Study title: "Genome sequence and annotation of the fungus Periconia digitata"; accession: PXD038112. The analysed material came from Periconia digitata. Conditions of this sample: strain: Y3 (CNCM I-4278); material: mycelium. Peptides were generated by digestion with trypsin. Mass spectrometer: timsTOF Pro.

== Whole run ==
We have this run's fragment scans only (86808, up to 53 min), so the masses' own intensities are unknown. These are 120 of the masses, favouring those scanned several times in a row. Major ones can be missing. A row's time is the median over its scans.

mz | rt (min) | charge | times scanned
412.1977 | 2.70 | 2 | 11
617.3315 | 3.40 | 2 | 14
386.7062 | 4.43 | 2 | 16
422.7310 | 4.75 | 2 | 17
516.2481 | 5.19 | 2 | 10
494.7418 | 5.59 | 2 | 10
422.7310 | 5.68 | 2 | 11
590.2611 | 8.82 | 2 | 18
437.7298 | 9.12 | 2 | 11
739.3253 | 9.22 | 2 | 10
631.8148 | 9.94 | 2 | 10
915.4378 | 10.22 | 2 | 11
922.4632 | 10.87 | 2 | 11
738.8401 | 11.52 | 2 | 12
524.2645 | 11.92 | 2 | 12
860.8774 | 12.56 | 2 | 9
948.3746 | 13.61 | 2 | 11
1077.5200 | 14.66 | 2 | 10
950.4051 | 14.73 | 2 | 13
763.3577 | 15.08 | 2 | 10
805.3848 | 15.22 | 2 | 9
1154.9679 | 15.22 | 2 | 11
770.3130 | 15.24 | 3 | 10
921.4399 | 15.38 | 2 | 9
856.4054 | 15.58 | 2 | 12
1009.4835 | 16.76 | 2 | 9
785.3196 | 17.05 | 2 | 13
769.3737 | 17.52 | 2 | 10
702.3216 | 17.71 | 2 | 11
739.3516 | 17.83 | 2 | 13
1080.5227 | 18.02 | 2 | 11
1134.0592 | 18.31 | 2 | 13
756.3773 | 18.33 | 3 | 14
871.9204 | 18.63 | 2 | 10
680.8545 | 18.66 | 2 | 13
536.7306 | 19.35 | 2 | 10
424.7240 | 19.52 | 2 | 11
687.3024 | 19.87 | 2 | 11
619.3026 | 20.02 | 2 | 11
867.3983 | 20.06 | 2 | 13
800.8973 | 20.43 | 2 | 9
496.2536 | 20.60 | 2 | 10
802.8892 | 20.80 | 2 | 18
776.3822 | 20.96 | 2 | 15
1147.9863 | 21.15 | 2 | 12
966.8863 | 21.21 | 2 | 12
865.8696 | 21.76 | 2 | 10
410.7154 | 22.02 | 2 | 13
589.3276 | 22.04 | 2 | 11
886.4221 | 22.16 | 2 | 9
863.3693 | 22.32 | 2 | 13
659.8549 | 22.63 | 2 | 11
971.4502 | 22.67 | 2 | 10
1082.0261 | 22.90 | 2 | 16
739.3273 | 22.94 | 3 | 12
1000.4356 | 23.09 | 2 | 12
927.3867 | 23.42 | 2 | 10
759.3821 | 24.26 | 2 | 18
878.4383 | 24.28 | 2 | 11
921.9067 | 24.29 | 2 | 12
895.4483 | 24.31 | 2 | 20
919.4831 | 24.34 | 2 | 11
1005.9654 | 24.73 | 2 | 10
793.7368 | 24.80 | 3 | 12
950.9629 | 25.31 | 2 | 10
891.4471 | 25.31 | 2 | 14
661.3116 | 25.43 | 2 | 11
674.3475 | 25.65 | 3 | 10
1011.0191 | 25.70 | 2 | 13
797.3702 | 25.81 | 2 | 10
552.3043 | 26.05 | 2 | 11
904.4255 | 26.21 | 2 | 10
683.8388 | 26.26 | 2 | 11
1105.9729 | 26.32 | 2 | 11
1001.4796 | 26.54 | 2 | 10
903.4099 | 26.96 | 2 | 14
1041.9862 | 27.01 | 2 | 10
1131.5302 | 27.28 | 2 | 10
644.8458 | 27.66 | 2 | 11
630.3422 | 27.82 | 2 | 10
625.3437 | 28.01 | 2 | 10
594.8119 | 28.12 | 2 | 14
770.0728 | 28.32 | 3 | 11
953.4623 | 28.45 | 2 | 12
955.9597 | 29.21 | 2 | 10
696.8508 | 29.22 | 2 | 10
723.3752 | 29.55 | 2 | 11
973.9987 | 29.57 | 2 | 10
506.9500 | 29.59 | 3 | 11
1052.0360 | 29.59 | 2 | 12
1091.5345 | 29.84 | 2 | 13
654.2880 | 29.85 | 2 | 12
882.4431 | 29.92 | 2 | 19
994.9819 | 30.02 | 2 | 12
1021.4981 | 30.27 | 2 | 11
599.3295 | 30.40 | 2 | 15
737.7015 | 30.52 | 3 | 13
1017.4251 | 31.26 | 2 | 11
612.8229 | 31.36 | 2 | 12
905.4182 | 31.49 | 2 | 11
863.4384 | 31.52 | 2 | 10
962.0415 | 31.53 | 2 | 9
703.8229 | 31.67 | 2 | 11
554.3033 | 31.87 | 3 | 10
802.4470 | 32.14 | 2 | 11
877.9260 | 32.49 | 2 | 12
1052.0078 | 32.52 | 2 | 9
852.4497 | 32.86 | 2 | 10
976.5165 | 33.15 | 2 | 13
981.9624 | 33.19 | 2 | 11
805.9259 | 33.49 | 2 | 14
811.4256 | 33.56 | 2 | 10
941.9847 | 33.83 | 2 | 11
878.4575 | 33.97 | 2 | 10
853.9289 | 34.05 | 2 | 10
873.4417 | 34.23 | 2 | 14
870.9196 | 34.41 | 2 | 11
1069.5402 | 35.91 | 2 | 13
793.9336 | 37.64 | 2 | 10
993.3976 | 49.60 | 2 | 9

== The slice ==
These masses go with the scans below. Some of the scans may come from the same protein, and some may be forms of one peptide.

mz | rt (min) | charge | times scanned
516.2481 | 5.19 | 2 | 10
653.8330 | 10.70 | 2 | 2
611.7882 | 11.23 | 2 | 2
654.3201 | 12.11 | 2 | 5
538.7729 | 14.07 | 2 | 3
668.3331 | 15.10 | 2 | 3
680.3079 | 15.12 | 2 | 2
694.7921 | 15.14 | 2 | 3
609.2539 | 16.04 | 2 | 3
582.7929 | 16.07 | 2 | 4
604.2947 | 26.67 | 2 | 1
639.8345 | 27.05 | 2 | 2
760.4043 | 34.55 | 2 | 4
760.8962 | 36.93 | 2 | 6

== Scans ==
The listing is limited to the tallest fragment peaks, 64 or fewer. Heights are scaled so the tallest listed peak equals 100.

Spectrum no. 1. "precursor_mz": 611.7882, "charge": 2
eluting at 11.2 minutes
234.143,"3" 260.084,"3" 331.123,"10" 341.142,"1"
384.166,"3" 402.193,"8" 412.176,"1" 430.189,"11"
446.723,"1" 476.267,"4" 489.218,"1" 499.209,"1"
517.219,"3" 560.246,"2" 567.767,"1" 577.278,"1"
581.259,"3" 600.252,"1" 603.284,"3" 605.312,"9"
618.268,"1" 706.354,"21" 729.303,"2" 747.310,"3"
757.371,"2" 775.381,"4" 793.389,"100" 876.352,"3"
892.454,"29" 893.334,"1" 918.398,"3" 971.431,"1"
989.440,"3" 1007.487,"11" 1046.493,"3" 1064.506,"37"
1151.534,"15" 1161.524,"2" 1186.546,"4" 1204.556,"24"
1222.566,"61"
Ion assignments: 234.14: y(2) +SK; 476.27: y(4) +EI; 605.31: y(5) +E; 706.35: y(6) +T; 793.39: y(7) +S; 892.45: y(8) +V; 1007.49: y(9) +D; 1064.51: y(10) +G; 1151.53: y(11) +S; 331.12: b(4); 430.19: b(5) +V; 517.22: b(6) +S; 618.27: b(7) +T; 747.31: b(8) +E; 876.35: b(9) +E; 989.44: b(10) +I; 775.38: y(7)-H2O; 1046.49: y(10)-H2O; 412.18: b(5)-H2O; 499.21: b(6)-H2O; 600.25: b(7)-H2O; 729.30: b(8)-H2O; 971.43: b(10)-H2O; 402.19: a(5); 603.28: parent-NH3^2; 1222.57: parent; 260.08: int(SGD)
Candidate: ASGDVSTEEISK
Confidence: 0.99
From: Cytochrome b-c1 complex subunit 2, mitochondrial (PDIGIT_LOCUS4020, A0A9W4U9T1)

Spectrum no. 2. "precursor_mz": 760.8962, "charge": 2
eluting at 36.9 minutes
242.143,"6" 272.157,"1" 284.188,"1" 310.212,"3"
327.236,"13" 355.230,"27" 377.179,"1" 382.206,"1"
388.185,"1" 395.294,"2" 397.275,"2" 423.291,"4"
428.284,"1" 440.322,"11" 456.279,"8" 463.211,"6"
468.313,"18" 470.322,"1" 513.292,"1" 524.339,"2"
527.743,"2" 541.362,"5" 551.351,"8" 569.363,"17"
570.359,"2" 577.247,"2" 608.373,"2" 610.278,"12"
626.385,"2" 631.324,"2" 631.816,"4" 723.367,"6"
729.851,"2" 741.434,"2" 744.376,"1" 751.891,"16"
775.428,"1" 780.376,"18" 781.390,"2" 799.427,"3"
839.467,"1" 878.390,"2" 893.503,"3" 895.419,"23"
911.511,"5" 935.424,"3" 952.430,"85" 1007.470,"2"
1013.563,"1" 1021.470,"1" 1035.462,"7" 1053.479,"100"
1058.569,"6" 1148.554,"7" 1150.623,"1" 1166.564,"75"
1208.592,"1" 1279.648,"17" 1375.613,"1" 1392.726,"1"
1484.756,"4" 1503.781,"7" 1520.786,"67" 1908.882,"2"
Ion assignments: 463.21: y(4); 610.28: y(5) +F; 723.37: y(6) +L; 780.38: y(7) +G; 895.42: y(8) +N[Deamidated]; 952.43: y(9) +G; 1053.48: y(10) +T; 1166.56: y(11) +L; 1279.65: y(12) +I; 1392.73: y(13) +L; 355.23: b(4); 468.31: b(5) +L; 569.36: b(6) +T; 626.39: b(7) +G; 911.51: b(10) +N[Deamidated]GL; 1058.57: b(11) +F; 878.39: y(8)-NH3; 1035.46: y(10)-H2O; 1148.55: y(11)-H2O; 631.32: y(12)-H2O^2; 631.82: y(12)-NH3^2; 551.35: b(6)-H2O; 608.37: b(7)-H2O; 781.39: b(9)-NH3; 893.50: b(10)-H2O; 327.24: a(4); 440.32: a(5); 751.89: parent-H2O^2; 1520.79: parent; 272.16: int(LTG); 397.28: int(GLIL)
Candidate: AGLILTGN[Deamidated]GLFSDNK
Confidence: 0.99
From: Cytochrome b-c1 complex subunit 2, mitochondrial (PDIGIT_LOCUS4020, A0A9W4U9T1)

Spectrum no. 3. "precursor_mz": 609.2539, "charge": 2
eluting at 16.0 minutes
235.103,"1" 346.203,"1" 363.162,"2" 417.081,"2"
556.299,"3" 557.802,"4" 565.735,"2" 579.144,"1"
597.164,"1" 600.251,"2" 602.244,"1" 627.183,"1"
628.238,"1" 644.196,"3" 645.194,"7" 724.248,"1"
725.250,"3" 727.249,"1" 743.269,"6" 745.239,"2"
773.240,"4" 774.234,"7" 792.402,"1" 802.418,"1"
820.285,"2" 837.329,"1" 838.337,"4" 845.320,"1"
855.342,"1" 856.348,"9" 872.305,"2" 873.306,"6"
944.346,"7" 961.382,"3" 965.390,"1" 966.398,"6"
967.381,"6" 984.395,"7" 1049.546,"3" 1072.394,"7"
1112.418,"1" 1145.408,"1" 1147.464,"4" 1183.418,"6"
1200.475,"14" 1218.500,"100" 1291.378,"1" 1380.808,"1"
Ion assignments: 346.20: y(3) +AQK; 855.34: y(7); 363.16: b(3) +AYQ; 644.20: b(5) +ID[Cation:Fe]; 773.24: b(6) +E; 872.31: b(7) +V; 556.30: y(5)-H2O; 724.25: y(6)-H2O; 837.33: y(7)-H2O; 965.39: y(8)-H2O; 745.24: a(6); 600.25: parent-H2O^2
Candidate: AYQIDEVAQK and an iron(III) ion in place of three protons (+52.911 Da), position not fixed by the fragments
Confidence: 0.40
From: Cytochrome b-c1 complex subunit 2, mitochondrial (PDIGIT_LOCUS4020, A0A9W4U9T1), if the peptide is right

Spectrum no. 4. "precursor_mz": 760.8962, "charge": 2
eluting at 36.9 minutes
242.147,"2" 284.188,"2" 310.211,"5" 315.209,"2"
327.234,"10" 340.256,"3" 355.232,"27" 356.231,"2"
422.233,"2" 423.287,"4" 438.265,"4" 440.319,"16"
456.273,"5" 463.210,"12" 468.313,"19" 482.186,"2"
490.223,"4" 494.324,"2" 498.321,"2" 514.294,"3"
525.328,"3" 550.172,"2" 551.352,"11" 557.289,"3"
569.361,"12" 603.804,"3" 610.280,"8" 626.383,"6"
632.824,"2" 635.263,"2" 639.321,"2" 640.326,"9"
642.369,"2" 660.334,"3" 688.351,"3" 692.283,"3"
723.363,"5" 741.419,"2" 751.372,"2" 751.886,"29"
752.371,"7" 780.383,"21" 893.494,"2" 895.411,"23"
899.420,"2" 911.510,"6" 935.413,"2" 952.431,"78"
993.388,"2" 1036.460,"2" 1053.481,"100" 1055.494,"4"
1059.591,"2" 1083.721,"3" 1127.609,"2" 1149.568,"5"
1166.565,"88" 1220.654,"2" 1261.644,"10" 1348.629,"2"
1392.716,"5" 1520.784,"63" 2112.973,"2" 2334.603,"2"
The same precursor as scan 2 and at about the same time. The peaks in common include that scan's y(5), y(6), y(7), y(8), y(9), y(10), y(11) and y(13).
Ion assignments: 463.21: y(4); 610.28: y(5) +F; 723.36: y(6) +L; 780.38: y(7) +G; 895.41: y(8) +N[Deamidated]; 952.43: y(9) +G; 1053.48: y(10) +T; 1166.57: y(11) +L; 640.33: y(12)^2 +I; 1392.72: y(13) +L; 242.15: b(3) +AGL; 355.23: b(4) +I; 468.31: b(5) +L; 569.36: b(6) +T; 626.38: b(7) +G; 741.42: b(8) +N[Deamidated]; 911.51: b(10) +GL; 935.41: y(9)-NH3; 1036.46: y(10)-NH3; 1261.64: y(12)-H2O; 688.35: y(13)-NH3^2; 551.35: b(6)-H2O; 893.49: b(10)-H2O; 1127.61: b(12)-H2O; 440.32: a(5); 751.89: parent-H2O^2; 1520.78: parent; 340.26: int(LIL)
Candidate: AGLILTGN[Deamidated]GLFSDNK
Confidence: 0.99
From: Cytochrome b-c1 complex subunit 2, mitochondrial (PDIGIT_LOCUS4020, A0A9W4U9T1)

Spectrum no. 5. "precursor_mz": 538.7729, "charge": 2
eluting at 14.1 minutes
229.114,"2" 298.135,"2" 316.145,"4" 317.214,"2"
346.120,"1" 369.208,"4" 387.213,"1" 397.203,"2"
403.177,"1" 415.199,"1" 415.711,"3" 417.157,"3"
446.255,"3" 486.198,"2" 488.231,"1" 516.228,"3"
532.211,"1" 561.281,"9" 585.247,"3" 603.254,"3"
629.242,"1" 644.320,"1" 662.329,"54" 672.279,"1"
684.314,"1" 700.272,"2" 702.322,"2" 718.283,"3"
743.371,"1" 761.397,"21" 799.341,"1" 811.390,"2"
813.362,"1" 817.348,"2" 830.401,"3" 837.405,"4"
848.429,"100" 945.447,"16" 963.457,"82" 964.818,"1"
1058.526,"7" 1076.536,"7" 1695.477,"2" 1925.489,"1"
Ion assignments: 317.21: y(3) +AVK; 446.26: y(4) +E; 561.28: y(5) +D; 662.33: y(6) +T; 761.40: y(7) +V; 848.43: y(8) +S; 963.46: y(9) +D; 229.11: b(2) +ID; 316.15: b(3) +S; 644.32: y(6)-H2O; 743.37: y(7)-H2O; 830.40: y(8)-H2O; 415.71: y(8)-H2O^2; 945.45: y(9)-H2O; 298.14: b(3)-H2O; 397.20: b(4)-H2O; 813.36: b(8)-H2O; 1076.54: parent; 346.12: int(TDE); 403.18: int(DSVT); 417.16: int(TDEA)
Candidate: IDSVTDEAVK
Confidence: 0.99
From: Cytochrome b-c1 complex subunit 2, mitochondrial (PDIGIT_LOCUS4020, A0A9W4U9T1)

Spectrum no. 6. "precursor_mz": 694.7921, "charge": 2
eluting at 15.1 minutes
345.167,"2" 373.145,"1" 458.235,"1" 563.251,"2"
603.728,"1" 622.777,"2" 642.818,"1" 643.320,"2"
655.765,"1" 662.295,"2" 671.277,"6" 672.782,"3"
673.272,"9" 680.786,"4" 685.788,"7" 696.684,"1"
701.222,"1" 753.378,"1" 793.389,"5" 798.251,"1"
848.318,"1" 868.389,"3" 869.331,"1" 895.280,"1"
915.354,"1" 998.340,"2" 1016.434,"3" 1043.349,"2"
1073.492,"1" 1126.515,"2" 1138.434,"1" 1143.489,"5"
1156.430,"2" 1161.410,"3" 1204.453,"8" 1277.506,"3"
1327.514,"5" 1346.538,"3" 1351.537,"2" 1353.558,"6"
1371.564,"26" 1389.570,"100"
Ion assignments: 793.39: y(7); 1204.45: y(11); 345.17: y(6)-NH3^2; 685.79: parent-H2O^2
Candidate: IASGDVSTEEISK with an iron(III) ion in place of three protons (+52.911 Da) (unlocalised)
Confidence: 0.40
From: Cytochrome b-c1 complex subunit 2, mitochondrial (PDIGIT_LOCUS4020, A0A9W4U9T1), if the peptide is right

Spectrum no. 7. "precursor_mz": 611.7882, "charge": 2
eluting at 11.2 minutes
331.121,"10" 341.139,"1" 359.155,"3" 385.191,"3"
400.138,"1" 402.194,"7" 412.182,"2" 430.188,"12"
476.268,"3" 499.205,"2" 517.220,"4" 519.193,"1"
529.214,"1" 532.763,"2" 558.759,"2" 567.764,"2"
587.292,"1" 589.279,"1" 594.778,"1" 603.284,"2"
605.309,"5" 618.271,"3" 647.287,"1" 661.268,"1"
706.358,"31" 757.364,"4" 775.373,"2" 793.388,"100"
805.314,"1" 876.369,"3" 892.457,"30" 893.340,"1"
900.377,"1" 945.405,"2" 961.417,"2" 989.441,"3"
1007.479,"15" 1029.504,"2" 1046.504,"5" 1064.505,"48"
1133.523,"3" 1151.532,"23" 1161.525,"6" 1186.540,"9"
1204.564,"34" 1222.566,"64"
The same precursor as scan 1 and at about the same time. Shared peaks include that scan's y(4), y(5), y(6), y(7), y(8), y(9), y(10) and y(11).
Ion assignments: 476.27: y(4); 605.31: y(5) +E; 706.36: y(6) +T; 793.39: y(7) +S; 892.46: y(8) +V; 1007.48: y(9) +D; 1064.51: y(10) +G; 532.76: y(10)^2; 1151.53: y(11) +S; 331.12: b(4); 430.19: b(5) +V; 517.22: b(6) +S; 618.27: b(7) +T; 989.44: b(10) +EEI; 587.29: y(5)-H2O; 775.37: y(7)-H2O; 1046.50: y(10)-H2O; 1133.52: y(11)-H2O; 567.76: y(11)-NH3^2; 412.18: b(5)-H2O; 499.21: b(6)-H2O; 402.19: a(5); 603.28: parent-NH3^2; 1222.57: parent; 359.16: int(SGDV)
Candidate: ASGDVSTEEISK
Confidence: 0.99
From: Cytochrome b-c1 complex subunit 2, mitochondrial (PDIGIT_LOCUS4020, A0A9W4U9T1)

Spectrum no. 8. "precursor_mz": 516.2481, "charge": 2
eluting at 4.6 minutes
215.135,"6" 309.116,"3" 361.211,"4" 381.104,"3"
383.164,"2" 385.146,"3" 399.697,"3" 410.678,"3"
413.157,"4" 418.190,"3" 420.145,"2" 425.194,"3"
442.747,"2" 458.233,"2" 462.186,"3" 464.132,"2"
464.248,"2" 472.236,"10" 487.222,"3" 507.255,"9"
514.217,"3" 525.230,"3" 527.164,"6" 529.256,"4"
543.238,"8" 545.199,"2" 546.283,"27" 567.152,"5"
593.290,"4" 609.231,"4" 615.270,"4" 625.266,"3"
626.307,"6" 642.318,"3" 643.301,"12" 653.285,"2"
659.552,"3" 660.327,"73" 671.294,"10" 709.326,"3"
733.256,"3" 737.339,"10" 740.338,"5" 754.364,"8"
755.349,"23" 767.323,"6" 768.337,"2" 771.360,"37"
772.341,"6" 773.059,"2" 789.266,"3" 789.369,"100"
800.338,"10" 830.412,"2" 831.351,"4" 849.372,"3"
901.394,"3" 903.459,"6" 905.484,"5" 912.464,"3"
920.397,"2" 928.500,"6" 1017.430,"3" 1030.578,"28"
Ion assignments: 546.28: y(5); 660.33: y(6) +N; 789.37: y(7) +E; 543.24: b(5); 671.29: b(6) +Q; 472.24: y(4)-NH3; 529.26: y(5)-NH3; 642.32: y(6)-H2O; 643.30: y(6)-NH3; 771.36: y(7)-H2O; 772.34: y(7)-NH3; 525.23: b(5)-H2O; 653.29: b(6)-H2O; 215.14: a(2)
Candidate: ELENGQDVK
Confidence: 0.99
From: Cytochrome b-c1 complex subunit 2, mitochondrial (PDIGIT_LOCUS4020, A0A9W4U9T1)

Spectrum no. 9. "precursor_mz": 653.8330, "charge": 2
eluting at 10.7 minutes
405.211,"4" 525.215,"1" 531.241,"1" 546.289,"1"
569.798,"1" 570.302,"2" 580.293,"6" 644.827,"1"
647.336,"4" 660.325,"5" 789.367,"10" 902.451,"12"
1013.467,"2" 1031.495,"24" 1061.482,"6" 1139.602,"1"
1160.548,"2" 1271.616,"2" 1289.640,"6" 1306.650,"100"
Against scan 8, the neutral mass is about 275.17 Da heavier. Shared peaks include that scan's y(5), y(6) and y(7).
Ion assignments: 546.29: y(5); 660.33: y(6) +N; 789.37: y(7) +E; 902.45: y(8) +L; 1031.50: y(9) +E; 580.29: y(10)^2 +K; 405.21: b(3) +FKE; 647.34: b(5) +LE; 1061.48: b(9); 531.24: b(9)^2; 1160.55: b(10) +V; 644.83: parent-H2O^2; 1306.65: parent
Candidate: FKELENGQDVK
Confidence: 0.99
From: Cytochrome b-c1 complex subunit 2, mitochondrial (PDIGIT_LOCUS4020, A0A9W4U9T1)

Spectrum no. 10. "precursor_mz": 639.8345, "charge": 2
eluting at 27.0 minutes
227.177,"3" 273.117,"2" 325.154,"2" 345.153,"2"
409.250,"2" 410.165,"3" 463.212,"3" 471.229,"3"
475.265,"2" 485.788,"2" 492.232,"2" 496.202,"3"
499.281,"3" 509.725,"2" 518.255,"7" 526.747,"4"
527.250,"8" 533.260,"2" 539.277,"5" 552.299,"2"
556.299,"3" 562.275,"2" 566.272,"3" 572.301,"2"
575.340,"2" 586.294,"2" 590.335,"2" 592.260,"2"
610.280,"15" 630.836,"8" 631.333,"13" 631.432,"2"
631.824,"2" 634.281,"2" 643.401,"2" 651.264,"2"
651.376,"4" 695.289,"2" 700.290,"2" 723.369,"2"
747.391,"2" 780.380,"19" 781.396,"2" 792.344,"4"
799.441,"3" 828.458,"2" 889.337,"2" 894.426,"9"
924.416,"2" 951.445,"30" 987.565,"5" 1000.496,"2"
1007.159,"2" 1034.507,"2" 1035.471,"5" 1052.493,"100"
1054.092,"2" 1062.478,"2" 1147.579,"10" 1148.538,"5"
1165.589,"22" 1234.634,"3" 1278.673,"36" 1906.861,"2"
Compared with scan 2, the neutral mass is about 242.12 Da lighter. The peaks in common include that scan's y(4), y(5), y(6) and y(7).
Ion assignments: 463.21: y(4); 610.28: y(5) +F; 723.37: y(6) +L; 780.38: y(7) +G; 894.43: y(8) +N; 951.45: y(9) +G; 1052.49: y(10) +T; 526.75: y(10)^2; 1165.59: y(11) +L; 227.18: b(2) +IL; 499.28: b(5) +TGN; 556.30: b(6) +G; 592.26: y(5)-H2O; 1034.51: y(10)-H2O; 1035.47: y(10)-NH3; 1147.58: y(11)-H2O; 1148.54: y(11)-NH3; 539.28: b(6)-NH3; 651.38: b(7)-H2O; 799.44: b(8)-NH3; 1000.50: b(10)-H2O; 630.84: parent-H2O^2; 631.33: parent-NH3^2; 273.12: int(TGN)
Candidate: ILTGNGLFSDNK
Confidence: 0.99
From: Cytochrome b-c1 complex subunit 2, mitochondrial (PDIGIT_LOCUS4020, A0A9W4U9T1)

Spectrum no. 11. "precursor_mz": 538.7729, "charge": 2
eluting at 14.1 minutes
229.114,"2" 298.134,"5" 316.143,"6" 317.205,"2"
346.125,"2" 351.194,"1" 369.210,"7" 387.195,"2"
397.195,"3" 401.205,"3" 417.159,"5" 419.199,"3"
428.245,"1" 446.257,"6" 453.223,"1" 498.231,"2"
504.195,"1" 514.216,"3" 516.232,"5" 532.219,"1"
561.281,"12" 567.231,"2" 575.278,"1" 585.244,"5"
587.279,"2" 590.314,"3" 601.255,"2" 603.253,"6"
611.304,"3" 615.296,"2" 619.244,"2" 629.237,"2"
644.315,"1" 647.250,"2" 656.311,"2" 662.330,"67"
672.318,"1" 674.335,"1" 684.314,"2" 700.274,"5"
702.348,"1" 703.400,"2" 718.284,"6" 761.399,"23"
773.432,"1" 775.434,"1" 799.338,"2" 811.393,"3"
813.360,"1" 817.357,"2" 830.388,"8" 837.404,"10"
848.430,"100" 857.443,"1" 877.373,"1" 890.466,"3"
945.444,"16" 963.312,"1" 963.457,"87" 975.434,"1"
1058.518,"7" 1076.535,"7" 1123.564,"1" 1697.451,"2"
The same precursor as scan 5 and at about the same time. Shared peaks include that scan's b(2), b(3), y(4), y(5), y(6), y(7), y(8) and y(9).
Ion assignments: 446.26: y(4); 561.28: y(5) +D; 662.33: y(6) +T; 761.40: y(7) +V; 848.43: y(8) +S; 963.46: y(9) +D; 229.11: b(2) +ID; 316.14: b(3) +S; 428.25: y(4)-H2O; 644.32: y(6)-H2O; 945.44: y(9)-H2O; 298.13: b(3)-H2O; 813.36: b(8)-H2O; 1076.54: parent; 417.16: int(TDEA)
Candidate: IDSVTDEAVK
Confidence: 0.99
From: Cytochrome b-c1 complex subunit 2, mitochondrial (PDIGIT_LOCUS4020, A0A9W4U9T1)

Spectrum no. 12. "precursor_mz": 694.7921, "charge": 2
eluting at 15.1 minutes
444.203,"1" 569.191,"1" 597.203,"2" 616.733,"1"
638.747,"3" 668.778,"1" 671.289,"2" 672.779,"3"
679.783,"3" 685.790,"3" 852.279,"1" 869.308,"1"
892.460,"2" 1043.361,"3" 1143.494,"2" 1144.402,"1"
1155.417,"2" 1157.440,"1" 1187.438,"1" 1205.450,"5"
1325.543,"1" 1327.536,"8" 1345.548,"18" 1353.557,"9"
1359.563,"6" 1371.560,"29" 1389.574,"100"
Ion assignments: 892.46: y(8); 1155.42: b(11); 1043.36: y(9)-NH3; 1187.44: y(11)-NH3; 685.79: parent-H2O^2
Candidate: IASGDVSTEEISK + an iron(III) ion in place of three protons (+52.911 Da) (site open)
Confidence: 0.40
From: Cytochrome b-c1 complex subunit 2, mitochondrial (PDIGIT_LOCUS4020, A0A9W4U9T1), if the peptide is right

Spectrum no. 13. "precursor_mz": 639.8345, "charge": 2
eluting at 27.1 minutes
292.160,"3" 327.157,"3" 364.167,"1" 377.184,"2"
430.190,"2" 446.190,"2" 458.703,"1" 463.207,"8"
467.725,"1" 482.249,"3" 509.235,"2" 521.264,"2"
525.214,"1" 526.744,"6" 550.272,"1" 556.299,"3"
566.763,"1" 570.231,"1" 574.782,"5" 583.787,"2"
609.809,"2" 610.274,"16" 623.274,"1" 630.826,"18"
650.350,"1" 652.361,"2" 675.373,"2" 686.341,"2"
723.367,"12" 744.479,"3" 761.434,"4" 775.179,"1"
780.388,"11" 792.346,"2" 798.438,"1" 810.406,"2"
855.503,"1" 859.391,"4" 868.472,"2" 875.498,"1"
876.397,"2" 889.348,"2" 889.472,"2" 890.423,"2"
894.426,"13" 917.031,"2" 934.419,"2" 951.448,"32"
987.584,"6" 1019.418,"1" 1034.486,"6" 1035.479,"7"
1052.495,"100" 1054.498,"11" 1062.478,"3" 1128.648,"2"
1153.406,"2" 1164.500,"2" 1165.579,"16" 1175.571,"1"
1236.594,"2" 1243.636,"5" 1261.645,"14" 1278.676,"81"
The same precursor as scan 10 and at about the same time. Recurring here: that scan's y(5), y(6), y(7), y(8), y(9), y(10), y(10)^2 and y(11).
Ion assignments: 463.21: y(4); 610.27: y(5) +F; 723.37: y(6) +L; 780.39: y(7) +G; 894.43: y(8) +N; 951.45: y(9) +G; 1052.50: y(10) +T; 526.74: y(10)^2; 1165.58: y(11) +L; 556.30: b(6); 446.19: y(4)-NH3; 934.42: y(9)-NH3; 467.73: y(9)-NH3^2; 1034.49: y(10)-H2O; 1035.48: y(10)-NH3; 574.78: y(11)-NH3^2; 482.25: b(5)-NH3; 652.36: b(7)-NH3; 798.44: b(8)-H2O; 630.83: parent-H2O^2
Candidate: ILTGNGLFSDNK
Confidence: 0.99
From: Cytochrome b-c1 complex subunit 2, mitochondrial (PDIGIT_LOCUS4020, A0A9W4U9T1)

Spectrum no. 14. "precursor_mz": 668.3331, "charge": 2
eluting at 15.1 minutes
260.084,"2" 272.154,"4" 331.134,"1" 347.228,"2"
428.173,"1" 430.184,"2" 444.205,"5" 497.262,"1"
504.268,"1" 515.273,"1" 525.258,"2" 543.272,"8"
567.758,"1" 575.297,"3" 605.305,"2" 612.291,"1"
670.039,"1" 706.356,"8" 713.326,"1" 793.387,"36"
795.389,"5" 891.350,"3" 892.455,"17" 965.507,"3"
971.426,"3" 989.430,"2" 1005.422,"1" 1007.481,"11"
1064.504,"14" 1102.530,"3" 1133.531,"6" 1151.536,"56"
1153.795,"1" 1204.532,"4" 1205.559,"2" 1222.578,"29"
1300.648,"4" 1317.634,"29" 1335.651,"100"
Compared with scan 1, this peptide measures about 113.09 Da heavier. Shared peaks include that scan's y(5), y(6), y(7), y(8), y(9), y(10) and y(11). Moved by the same mass: that scan's b(4) to 444.21 (b(5) here), b(5) to 543.27 (b(6) here), b(9) to 989.43 (b(10) here), b(10) to 1102.53 (b(11) here), y(2) to 347.23 (y(3) here).
Ion assignments: 347.23: y(3) +ISK; 605.31: y(5) +EE; 706.36: y(6) +T; 793.39: y(7) +S; 892.46: y(8) +V; 1007.48: y(9) +D; 1064.50: y(10) +G; 1151.54: y(11) +S; 1222.58: y(12) +A; 272.15: b(3) +IAS; 444.21: b(5) +GD; 543.27: b(6) +V; 989.43: b(10); 1102.53: b(11) +I; 1133.53: y(11)-H2O; 567.76: y(11)-NH3^2; 525.26: b(6)-H2O; 612.29: b(7)-H2O; 971.43: b(10)-H2O; 1335.65: parent; 260.08: int(SGD)
Candidate: IASGDVSTEEISK
Confidence: 0.99
From: Cytochrome b-c1 complex subunit 2, mitochondrial (PDIGIT_LOCUS4020, A0A9W4U9T1)

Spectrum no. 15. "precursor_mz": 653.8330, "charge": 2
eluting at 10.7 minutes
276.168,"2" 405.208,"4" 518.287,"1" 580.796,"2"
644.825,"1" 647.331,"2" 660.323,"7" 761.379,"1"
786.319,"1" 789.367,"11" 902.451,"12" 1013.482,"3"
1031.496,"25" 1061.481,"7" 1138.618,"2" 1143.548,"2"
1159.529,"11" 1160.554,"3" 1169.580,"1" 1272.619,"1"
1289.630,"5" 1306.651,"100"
The same precursor as scan 9 and at about the same time. Shared peaks include scan 9's b(3), b(5), b(9), b(10), y(6), y(7), y(8) and y(9).
Ion assignments: 660.32: y(6); 789.37: y(7) +E; 902.45: y(8) +L; 1031.50: y(9) +E; 276.17: b(2) +FK; 405.21: b(3) +E; 518.29: b(4) +L; 647.33: b(5) +E; 761.38: b(6) +N; 1061.48: b(9) +GQD; 1160.55: b(10) +V; 1013.48: y(9)-H2O; 1143.55: b(10)-NH3; 644.83: parent-H2O^2; 1306.65: parent
Candidate: FKELENGQDVK
Confidence: 0.99
From: Cytochrome b-c1 complex subunit 2, mitochondrial (PDIGIT_LOCUS4020, A0A9W4U9T1)

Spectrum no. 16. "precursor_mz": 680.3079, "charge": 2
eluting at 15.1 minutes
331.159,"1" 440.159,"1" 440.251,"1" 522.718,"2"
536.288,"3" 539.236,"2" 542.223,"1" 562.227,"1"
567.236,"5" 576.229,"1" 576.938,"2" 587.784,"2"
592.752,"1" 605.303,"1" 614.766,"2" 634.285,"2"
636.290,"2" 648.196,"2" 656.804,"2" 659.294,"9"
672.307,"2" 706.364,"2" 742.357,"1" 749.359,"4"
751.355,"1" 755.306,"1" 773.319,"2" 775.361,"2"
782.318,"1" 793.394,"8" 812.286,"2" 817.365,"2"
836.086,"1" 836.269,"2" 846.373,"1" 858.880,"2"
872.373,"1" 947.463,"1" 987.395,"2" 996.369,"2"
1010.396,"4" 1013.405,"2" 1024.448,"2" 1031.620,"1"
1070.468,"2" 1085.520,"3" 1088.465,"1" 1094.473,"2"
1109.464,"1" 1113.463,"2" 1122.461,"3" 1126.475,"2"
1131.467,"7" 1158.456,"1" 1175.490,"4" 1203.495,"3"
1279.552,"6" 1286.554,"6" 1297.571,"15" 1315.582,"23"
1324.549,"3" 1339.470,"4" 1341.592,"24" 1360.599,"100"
Ion assignments: 605.30: y(5); 706.36: y(6) +T; 793.39: y(7) +S; 1088.47: y(10) +GD[Cation:Al]V; 1175.49: y(11) +S; 567.24: b(6); 755.31: b(8) +ST; 1013.41: b(10) +EE; 1126.48: b(11) +I; 1070.47: y(10)-H2O; 1158.46: y(11)-NH3; 614.77: y(12)-H2O^2; 539.24: a(6)
Candidate: IASGDVSTEEISK with an aluminium ion in place of three protons (+23.958 Da) (unlocalised)
Confidence: 0.40
From: Cytochrome b-c1 complex subunit 2, mitochondrial (PDIGIT_LOCUS4020, A0A9W4U9T1), if the peptide is right

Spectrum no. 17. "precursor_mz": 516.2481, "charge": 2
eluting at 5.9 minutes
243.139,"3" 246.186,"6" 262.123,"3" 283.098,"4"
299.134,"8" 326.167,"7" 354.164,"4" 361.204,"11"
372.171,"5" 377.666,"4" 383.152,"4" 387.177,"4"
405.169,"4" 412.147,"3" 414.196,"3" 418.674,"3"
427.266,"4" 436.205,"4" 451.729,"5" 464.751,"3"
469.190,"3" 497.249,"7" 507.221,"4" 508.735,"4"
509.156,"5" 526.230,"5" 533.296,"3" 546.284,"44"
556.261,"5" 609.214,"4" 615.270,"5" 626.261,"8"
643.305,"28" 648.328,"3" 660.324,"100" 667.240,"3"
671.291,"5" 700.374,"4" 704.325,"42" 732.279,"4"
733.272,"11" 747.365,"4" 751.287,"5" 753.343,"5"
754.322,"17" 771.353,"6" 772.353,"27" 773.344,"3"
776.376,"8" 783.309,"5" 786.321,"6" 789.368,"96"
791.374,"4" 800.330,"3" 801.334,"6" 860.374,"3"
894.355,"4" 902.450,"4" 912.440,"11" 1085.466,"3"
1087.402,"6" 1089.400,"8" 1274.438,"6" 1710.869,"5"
Same precursor as scan 8. Shared peaks include scan 8's b(6), y(5), y(6) and y(7).
Ion assignments: 361.20: y(3) +DVK; 546.28: y(5) +GQ; 660.32: y(6) +N; 789.37: y(7) +E; 902.45: y(8) +L; 451.73: y(8)^2; 372.17: b(3) +ELE; 671.29: b(6) +NGQ; 786.32: b(7) +D; 643.31: y(6)-NH3; 771.35: y(7)-H2O; 354.16: b(3)-H2O; 469.19: b(4)-NH3; 414.20: int(LENG)
Candidate: ELENGQDVK
Confidence: 0.99
From: Cytochrome b-c1 complex subunit 2, mitochondrial (PDIGIT_LOCUS4020, A0A9W4U9T1)

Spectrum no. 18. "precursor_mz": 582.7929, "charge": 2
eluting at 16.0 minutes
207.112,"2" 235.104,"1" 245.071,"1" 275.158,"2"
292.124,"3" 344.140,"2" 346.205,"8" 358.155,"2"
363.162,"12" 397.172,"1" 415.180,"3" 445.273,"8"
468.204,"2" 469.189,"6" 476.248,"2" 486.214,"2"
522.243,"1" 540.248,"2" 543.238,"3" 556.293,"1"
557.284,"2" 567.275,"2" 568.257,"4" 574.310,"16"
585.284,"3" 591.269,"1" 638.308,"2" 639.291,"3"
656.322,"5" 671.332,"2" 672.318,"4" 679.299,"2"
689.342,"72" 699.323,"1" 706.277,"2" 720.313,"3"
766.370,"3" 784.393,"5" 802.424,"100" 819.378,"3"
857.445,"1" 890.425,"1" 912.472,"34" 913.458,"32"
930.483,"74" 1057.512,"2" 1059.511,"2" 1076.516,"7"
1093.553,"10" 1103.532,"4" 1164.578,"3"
Ion assignments: 346.21: y(3) +AQK; 445.27: y(4) +V; 574.31: y(5) +E; 689.34: y(6) +D; 802.42: y(7) +I; 930.48: y(8) +Q; 1093.55: y(9) +Y; 235.10: b(2) +AY; 363.16: b(3) +Q; 476.25: b(4) +I; 591.27: b(5) +D; 720.31: b(6) +E; 819.38: b(7) +V; 890.43: b(8) +A; 556.29: y(5)-H2O; 557.28: y(5)-NH3; 671.33: y(6)-H2O; 672.32: y(6)-NH3; 912.47: y(8)-H2O; 913.46: y(8)-NH3; 1076.52: y(9)-NH3; 207.11: a(2); 1164.58: parent; 292.12: int(YQ); 344.14: int(DEV); 358.16: int(IDE); 415.18: int(DEVA); 486.21: int(QIDE)
Candidate: AYQIDEVAQK
Confidence: 0.99
From: Cytochrome b-c1 complex subunit 2, mitochondrial (PDIGIT_LOCUS4020, A0A9W4U9T1)

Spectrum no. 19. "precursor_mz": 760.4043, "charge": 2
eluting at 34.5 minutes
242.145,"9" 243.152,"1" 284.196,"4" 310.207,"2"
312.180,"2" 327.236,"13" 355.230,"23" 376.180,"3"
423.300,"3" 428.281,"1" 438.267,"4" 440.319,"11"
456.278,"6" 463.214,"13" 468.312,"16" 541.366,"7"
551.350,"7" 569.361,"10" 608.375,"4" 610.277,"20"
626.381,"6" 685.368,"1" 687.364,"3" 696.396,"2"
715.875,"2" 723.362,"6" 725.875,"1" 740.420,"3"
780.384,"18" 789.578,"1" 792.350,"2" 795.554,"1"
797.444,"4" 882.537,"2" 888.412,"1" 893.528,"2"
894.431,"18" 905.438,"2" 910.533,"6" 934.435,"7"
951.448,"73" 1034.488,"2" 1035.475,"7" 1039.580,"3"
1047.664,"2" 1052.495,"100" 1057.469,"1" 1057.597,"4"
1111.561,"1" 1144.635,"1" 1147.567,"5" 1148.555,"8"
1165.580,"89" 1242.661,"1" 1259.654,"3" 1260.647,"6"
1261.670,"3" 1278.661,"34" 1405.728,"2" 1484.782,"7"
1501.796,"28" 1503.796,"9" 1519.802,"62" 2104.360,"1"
Against scan 2, this peptide measures about 0.98 Da lighter. Shared peaks include that scan's b(4), b(5), b(6), b(7), y(4), y(5), y(6) and y(7). Moved by the same mass: scan 2's b(10) to 910.53, b(11) to 1057.60, y(8) to 894.43, y(9) to 951.45, y(10) to 1052.50.
Ion assignments: 376.18: y(3) +DNK; 463.21: y(4) +S; 610.28: y(5) +F; 723.36: y(6) +L; 780.38: y(7) +G; 894.43: y(8) +N; 951.45: y(9) +G; 1052.50: y(10) +T; 1165.58: y(11) +L; 1278.66: y(12) +I; 242.15: b(3) +AGL; 355.23: b(4) +I; 468.31: b(5) +L; 569.36: b(6) +T; 626.38: b(7) +G; 740.42: b(8) +N; 797.44: b(9) +G; 910.53: b(10) +L; 1057.60: b(11) +F; 1144.64: b(12) +S; 1259.65: b(13) +D; 934.44: y(9)-NH3; 1034.49: y(10)-H2O; 1035.48: y(10)-NH3; 1147.57: y(11)-H2O; 1148.56: y(11)-NH3; 1260.65: y(12)-H2O; 687.36: y(13)-H2O^2; 715.88: y(14)-H2O^2; 551.35: b(6)-H2O; 608.38: b(7)-H2O; 1039.58: b(11)-H2O; 327.24: a(4); 440.32: a(5); 541.37: a(6); 882.54: a(10); 1519.80: parent; 284.20: int(GLI)
Candidate: AGLILTGNGLFSDNK
Confidence: 0.99
From: Cytochrome b-c1 complex subunit 2, mitochondrial (PDIGIT_LOCUS4020, A0A9W4U9T1)

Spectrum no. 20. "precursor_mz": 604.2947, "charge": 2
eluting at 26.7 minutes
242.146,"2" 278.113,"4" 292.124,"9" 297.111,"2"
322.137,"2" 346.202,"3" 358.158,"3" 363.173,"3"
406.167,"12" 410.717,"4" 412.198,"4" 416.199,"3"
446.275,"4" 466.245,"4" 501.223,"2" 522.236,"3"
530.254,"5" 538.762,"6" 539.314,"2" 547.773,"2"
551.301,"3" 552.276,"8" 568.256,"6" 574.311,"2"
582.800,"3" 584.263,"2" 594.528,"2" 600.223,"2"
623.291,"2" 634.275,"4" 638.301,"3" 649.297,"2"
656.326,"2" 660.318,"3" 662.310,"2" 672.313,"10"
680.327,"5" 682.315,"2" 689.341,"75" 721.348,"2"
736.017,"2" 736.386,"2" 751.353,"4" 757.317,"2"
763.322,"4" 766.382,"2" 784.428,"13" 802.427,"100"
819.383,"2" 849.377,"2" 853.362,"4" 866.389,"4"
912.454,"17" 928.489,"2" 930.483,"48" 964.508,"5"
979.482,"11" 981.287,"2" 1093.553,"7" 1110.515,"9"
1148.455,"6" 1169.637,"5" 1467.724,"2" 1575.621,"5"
Compared with scan 18, this peptide measures about 43.00 Da heavier. Recurring here: that scan's y(3), y(5), y(6), y(7), y(8) and y(9). Moved by the same mass: that scan's b(2) to 278.11, b(3) to 406.17, b(5) to 634.28, b(6) to 763.32.
Ion assignments: 346.20: y(3) +AQK; 574.31: y(5) +EV; 689.34: y(6) +D; 802.43: y(7) +I; 930.48: y(8) +Q; 1093.55: y(9) +Y; 278.11: b(2) +[Carbamyl]-AY; 406.17: b(3) +Q; 634.28: b(5) +ID; 763.32: b(6) +E; 672.31: y(6)-NH3; 784.43: y(7)-H2O; 912.45: y(8)-H2O; 538.76: y(9)-NH3^2; 242.15: int(QI); 358.16: int(IDE)
Candidate: [Carbamyl]-AYQIDEVAQK
Confidence: 0.85
From: Cytochrome b-c1 complex subunit 2, mitochondrial (PDIGIT_LOCUS4020, A0A9W4U9T1)

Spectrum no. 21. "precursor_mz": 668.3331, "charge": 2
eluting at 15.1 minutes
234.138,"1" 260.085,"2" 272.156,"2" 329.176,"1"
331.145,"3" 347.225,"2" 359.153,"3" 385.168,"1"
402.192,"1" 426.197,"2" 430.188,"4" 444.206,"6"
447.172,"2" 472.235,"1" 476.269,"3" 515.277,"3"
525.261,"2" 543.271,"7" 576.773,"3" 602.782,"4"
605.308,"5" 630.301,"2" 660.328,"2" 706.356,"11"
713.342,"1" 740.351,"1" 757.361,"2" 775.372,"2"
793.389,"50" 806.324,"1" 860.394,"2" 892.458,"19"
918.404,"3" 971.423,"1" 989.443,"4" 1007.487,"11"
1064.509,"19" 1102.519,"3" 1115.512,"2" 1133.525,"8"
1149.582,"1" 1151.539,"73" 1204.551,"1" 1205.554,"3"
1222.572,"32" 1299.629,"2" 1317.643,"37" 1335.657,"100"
Same precursor as scan 14 and at about the same time. Recurring here: scan 14's y(5), y(6), y(7), y(8), y(9), y(10), y(11) and y(12).
Ion assignments: 347.23: y(3) +ISK; 476.27: y(4) +E; 605.31: y(5) +E; 706.36: y(6) +T; 793.39: y(7) +S; 892.46: y(8) +V; 1007.49: y(9) +D; 1064.51: y(10) +G; 1151.54: y(11) +S; 1222.57: y(12) +A; 272.16: b(3) +IAS; 329.18: b(4) +G; 444.21: b(5) +D; 543.27: b(6) +V; 630.30: b(7) +S; 860.39: b(9) +TE; 989.44: b(10) +E; 1102.52: b(11) +I; 775.37: y(7)-H2O; 1133.53: y(11)-H2O; 1204.55: y(12)-H2O; 1205.55: y(12)-NH3; 602.78: y(12)-H2O^2; 426.20: b(5)-H2O; 525.26: b(6)-H2O; 713.34: b(8)-H2O; 971.42: b(10)-H2O; 515.28: a(6); 1335.66: parent; 260.09: int(SGD); 359.15: int(SGDV); 447.17: int(STEE)
Candidate: IASGDVSTEEISK
Confidence: 0.99
From: Cytochrome b-c1 complex subunit 2, mitochondrial (PDIGIT_LOCUS4020, A0A9W4U9T1)

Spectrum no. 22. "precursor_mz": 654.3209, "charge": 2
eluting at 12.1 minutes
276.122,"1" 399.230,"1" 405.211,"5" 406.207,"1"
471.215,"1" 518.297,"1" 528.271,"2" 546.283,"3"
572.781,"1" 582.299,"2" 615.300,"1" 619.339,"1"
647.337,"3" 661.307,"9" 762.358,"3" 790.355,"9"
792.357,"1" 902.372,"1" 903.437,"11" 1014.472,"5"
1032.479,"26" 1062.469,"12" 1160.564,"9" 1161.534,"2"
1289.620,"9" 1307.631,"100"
Compared with scan 9, the neutral mass is about 0.98 Da heavier. The peaks in common include that scan's b(3), b(5) and y(5). Shifted by that mass: scan 9's b(9) to 1062.47, b(10) to 1161.53, y(6) to 661.31, y(7) to 790.36, y(8) to 903.44.
Ion assignments: 546.28: y(5); 661.31: y(6) +N[Deamidated]; 790.36: y(7) +E; 903.44: y(8) +L; 1032.48: y(9) +E; 1160.56: y(10) +K; 405.21: b(3) +FKE; 518.30: b(4) +L; 647.34: b(5) +E; 762.36: b(6) +N[Deamidated]; 1062.47: b(9) +GQD; 1161.53: b(10) +V; 528.27: y(5)-H2O; 1014.47: y(9)-H2O; 619.34: a(5)
Candidate: FKELEN[Deamidated]GQDVK
Confidence: 0.99
From: Cytochrome b-c1 complex subunit 2, mitochondrial (PDIGIT_LOCUS4020, A0A9W4U9T1)

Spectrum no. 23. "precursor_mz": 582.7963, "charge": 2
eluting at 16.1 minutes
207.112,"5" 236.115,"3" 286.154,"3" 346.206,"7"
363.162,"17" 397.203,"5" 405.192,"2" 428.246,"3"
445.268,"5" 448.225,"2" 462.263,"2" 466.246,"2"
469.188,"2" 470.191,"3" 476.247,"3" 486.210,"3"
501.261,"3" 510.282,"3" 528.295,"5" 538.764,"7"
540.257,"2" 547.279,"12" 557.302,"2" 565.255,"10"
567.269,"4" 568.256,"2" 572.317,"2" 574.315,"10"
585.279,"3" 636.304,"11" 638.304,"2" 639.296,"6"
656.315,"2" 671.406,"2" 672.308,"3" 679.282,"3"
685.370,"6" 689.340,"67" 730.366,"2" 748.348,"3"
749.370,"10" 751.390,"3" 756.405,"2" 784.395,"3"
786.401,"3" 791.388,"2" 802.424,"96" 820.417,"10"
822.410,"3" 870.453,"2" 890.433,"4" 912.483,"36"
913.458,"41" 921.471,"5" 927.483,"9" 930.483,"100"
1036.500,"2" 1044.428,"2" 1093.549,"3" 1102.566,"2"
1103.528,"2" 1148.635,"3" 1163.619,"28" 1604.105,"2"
Same precursor as scan 18 and at about the same time. The peaks in common include scan 18's b(4), y(3), y(4), y(5), y(6), y(7), y(8) and y(9).
Ion assignments: 346.21: y(3) +AQK; 445.27: y(4) +V; 574.32: y(5) +E; 689.34: y(6) +D; 802.42: y(7) +I; 930.48: y(8) +Q; 1093.55: y(9) +Y; 547.28: y(9)^2; 363.16: b(3) +AYQ; 476.25: b(4) +I; 428.25: y(4)-NH3; 672.31: y(6)-NH3; 912.48: y(8)-H2O; 913.46: y(8)-NH3; 538.76: y(9)-NH3^2; 207.11: a(2)
Candidate: AYQIDEVAQK
Confidence: 0.99
From: Cytochrome b-c1 complex subunit 2, mitochondrial (PDIGIT_LOCUS4020, A0A9W4U9T1)

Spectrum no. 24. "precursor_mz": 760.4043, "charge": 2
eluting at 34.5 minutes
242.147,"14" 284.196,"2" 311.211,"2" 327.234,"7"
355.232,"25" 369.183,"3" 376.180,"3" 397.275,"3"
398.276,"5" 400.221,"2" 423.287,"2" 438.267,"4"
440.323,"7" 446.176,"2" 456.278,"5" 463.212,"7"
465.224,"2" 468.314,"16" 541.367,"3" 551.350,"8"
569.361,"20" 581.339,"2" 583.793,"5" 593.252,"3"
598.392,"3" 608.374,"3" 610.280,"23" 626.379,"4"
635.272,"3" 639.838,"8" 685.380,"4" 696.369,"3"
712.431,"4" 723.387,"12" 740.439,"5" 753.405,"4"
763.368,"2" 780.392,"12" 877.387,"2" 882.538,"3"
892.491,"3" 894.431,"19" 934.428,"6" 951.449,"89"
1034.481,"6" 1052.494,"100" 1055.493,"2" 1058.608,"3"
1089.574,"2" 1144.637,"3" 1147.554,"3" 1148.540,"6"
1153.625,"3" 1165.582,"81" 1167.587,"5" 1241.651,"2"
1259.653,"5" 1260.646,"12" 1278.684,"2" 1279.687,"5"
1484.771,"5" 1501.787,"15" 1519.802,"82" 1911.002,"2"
The same precursor as scan 19 and at about the same time. The peaks in common include scan 19's y(4), y(5), y(7), y(8), y(9), y(10), y(11) and y(12).
Ion assignments: 376.18: y(3) +DNK; 463.21: y(4) +S; 610.28: y(5) +F; 780.39: y(7) +GL; 894.43: y(8) +N; 951.45: y(9) +G; 1052.49: y(10) +T; 1165.58: y(11) +L; 1278.68: y(12) +I; 639.84: y(12)^2; 696.37: y(13)^2 +L; 242.15: b(3) +AGL; 355.23: b(4) +I; 468.31: b(5) +L; 569.36: b(6) +T; 626.38: b(7) +G; 740.44: b(8) +N; 1144.64: b(12); 1259.65: b(13) +D; 593.25: y(5)-NH3; 763.37: y(7)-NH3; 877.39: y(8)-NH3; 934.43: y(9)-NH3; 1034.48: y(10)-H2O; 1147.55: y(11)-H2O; 1148.54: y(11)-NH3; 1260.65: y(12)-H2O; 551.35: b(6)-H2O; 608.37: b(7)-H2O; 723.39: b(8)-NH3; 1241.65: b(13)-H2O; 440.32: a(5); 541.37: a(6); 598.39: a(7); 712.43: a(8); 1519.80: parent; 284.20: int(GLI)
Candidate: AGLILTGNGLFSDNK
Confidence: 0.99
From: Cytochrome b-c1 complex subunit 2, mitochondrial (PDIGIT_LOCUS4020, A0A9W4U9T1)

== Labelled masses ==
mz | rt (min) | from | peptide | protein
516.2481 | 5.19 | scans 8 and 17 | ELENGQDVK | Cytochrome b-c1 complex subunit 2, mitochondrial (A0A9W4U9T1)
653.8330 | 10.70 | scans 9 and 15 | FKELENGQDVK | Cytochrome b-c1 complex subunit 2, mitochondrial (A0A9W4U9T1)
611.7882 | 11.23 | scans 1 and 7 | ASGDVSTEEISK | Cytochrome b-c1 complex subunit 2, mitochondrial (A0A9W4U9T1)
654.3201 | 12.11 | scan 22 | FKELEN[Deamidated]GQDVK | Cytochrome b-c1 complex subunit 2, mitochondrial (A0A9W4U9T1)
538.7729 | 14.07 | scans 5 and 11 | IDSVTDEAVK | Cytochrome b-c1 complex subunit 2, mitochondrial (A0A9W4U9T1)
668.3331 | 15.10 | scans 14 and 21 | IASGDVSTEEISK | Cytochrome b-c1 complex subunit 2, mitochondrial (A0A9W4U9T1)
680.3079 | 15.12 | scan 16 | IASGDVSTEEISK with an aluminium ion in place of three protons (+23.958 Da); the site is not settled (only a guess) | Cytochrome b-c1 complex subunit 2, mitochondrial (A0A9W4U9T1), if the peptide is right
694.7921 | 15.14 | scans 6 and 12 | IASGDVSTEEISK with an iron(III) ion in place of three protons (+52.911 Da) (unlocalised) (only a guess) | Cytochrome b-c1 complex subunit 2, mitochondrial (A0A9W4U9T1), if the peptide is right
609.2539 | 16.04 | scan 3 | AYQIDEVAQK, carrying an iron(III) ion in place of three protons (+52.911 Da) at an undetermined site (only a guess) | Cytochrome b-c1 complex subunit 2, mitochondrial (A0A9W4U9T1), if the peptide is right
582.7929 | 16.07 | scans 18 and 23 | AYQIDEVAQK | Cytochrome b-c1 complex subunit 2, mitochondrial (A0A9W4U9T1)
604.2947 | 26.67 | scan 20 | [Carbamyl]-AYQIDEVAQK | Cytochrome b-c1 complex subunit 2, mitochondrial (A0A9W4U9T1)
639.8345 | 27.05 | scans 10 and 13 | ILTGNGLFSDNK | Cytochrome b-c1 complex subunit 2, mitochondrial (A0A9W4U9T1)
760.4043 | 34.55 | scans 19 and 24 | AGLILTGNGLFSDNK | Cytochrome b-c1 complex subunit 2, mitochondrial (A0A9W4U9T1)
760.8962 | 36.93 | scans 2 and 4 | AGLILTGN[Deamidated]GLFSDNK | Cytochrome b-c1 complex subunit 2, mitochondrial (A0A9W4U9T1)

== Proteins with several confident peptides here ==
- Scans 1, 2, 4, 5, 7, 8, 9, 10, 11, 13, 14, 15, 17, 18, 19, 20, 21, 22, 23 and 24: 8 peptides of Cytochrome b-c1 complex subunit 2, mitochondrial (PDIGIT_LOCUS4020, A0A9W4U9T1). These scans cover residues 363-375 and 382-427 of its 459 residues. Scans 3, 6, 12 and 16 may belong here too.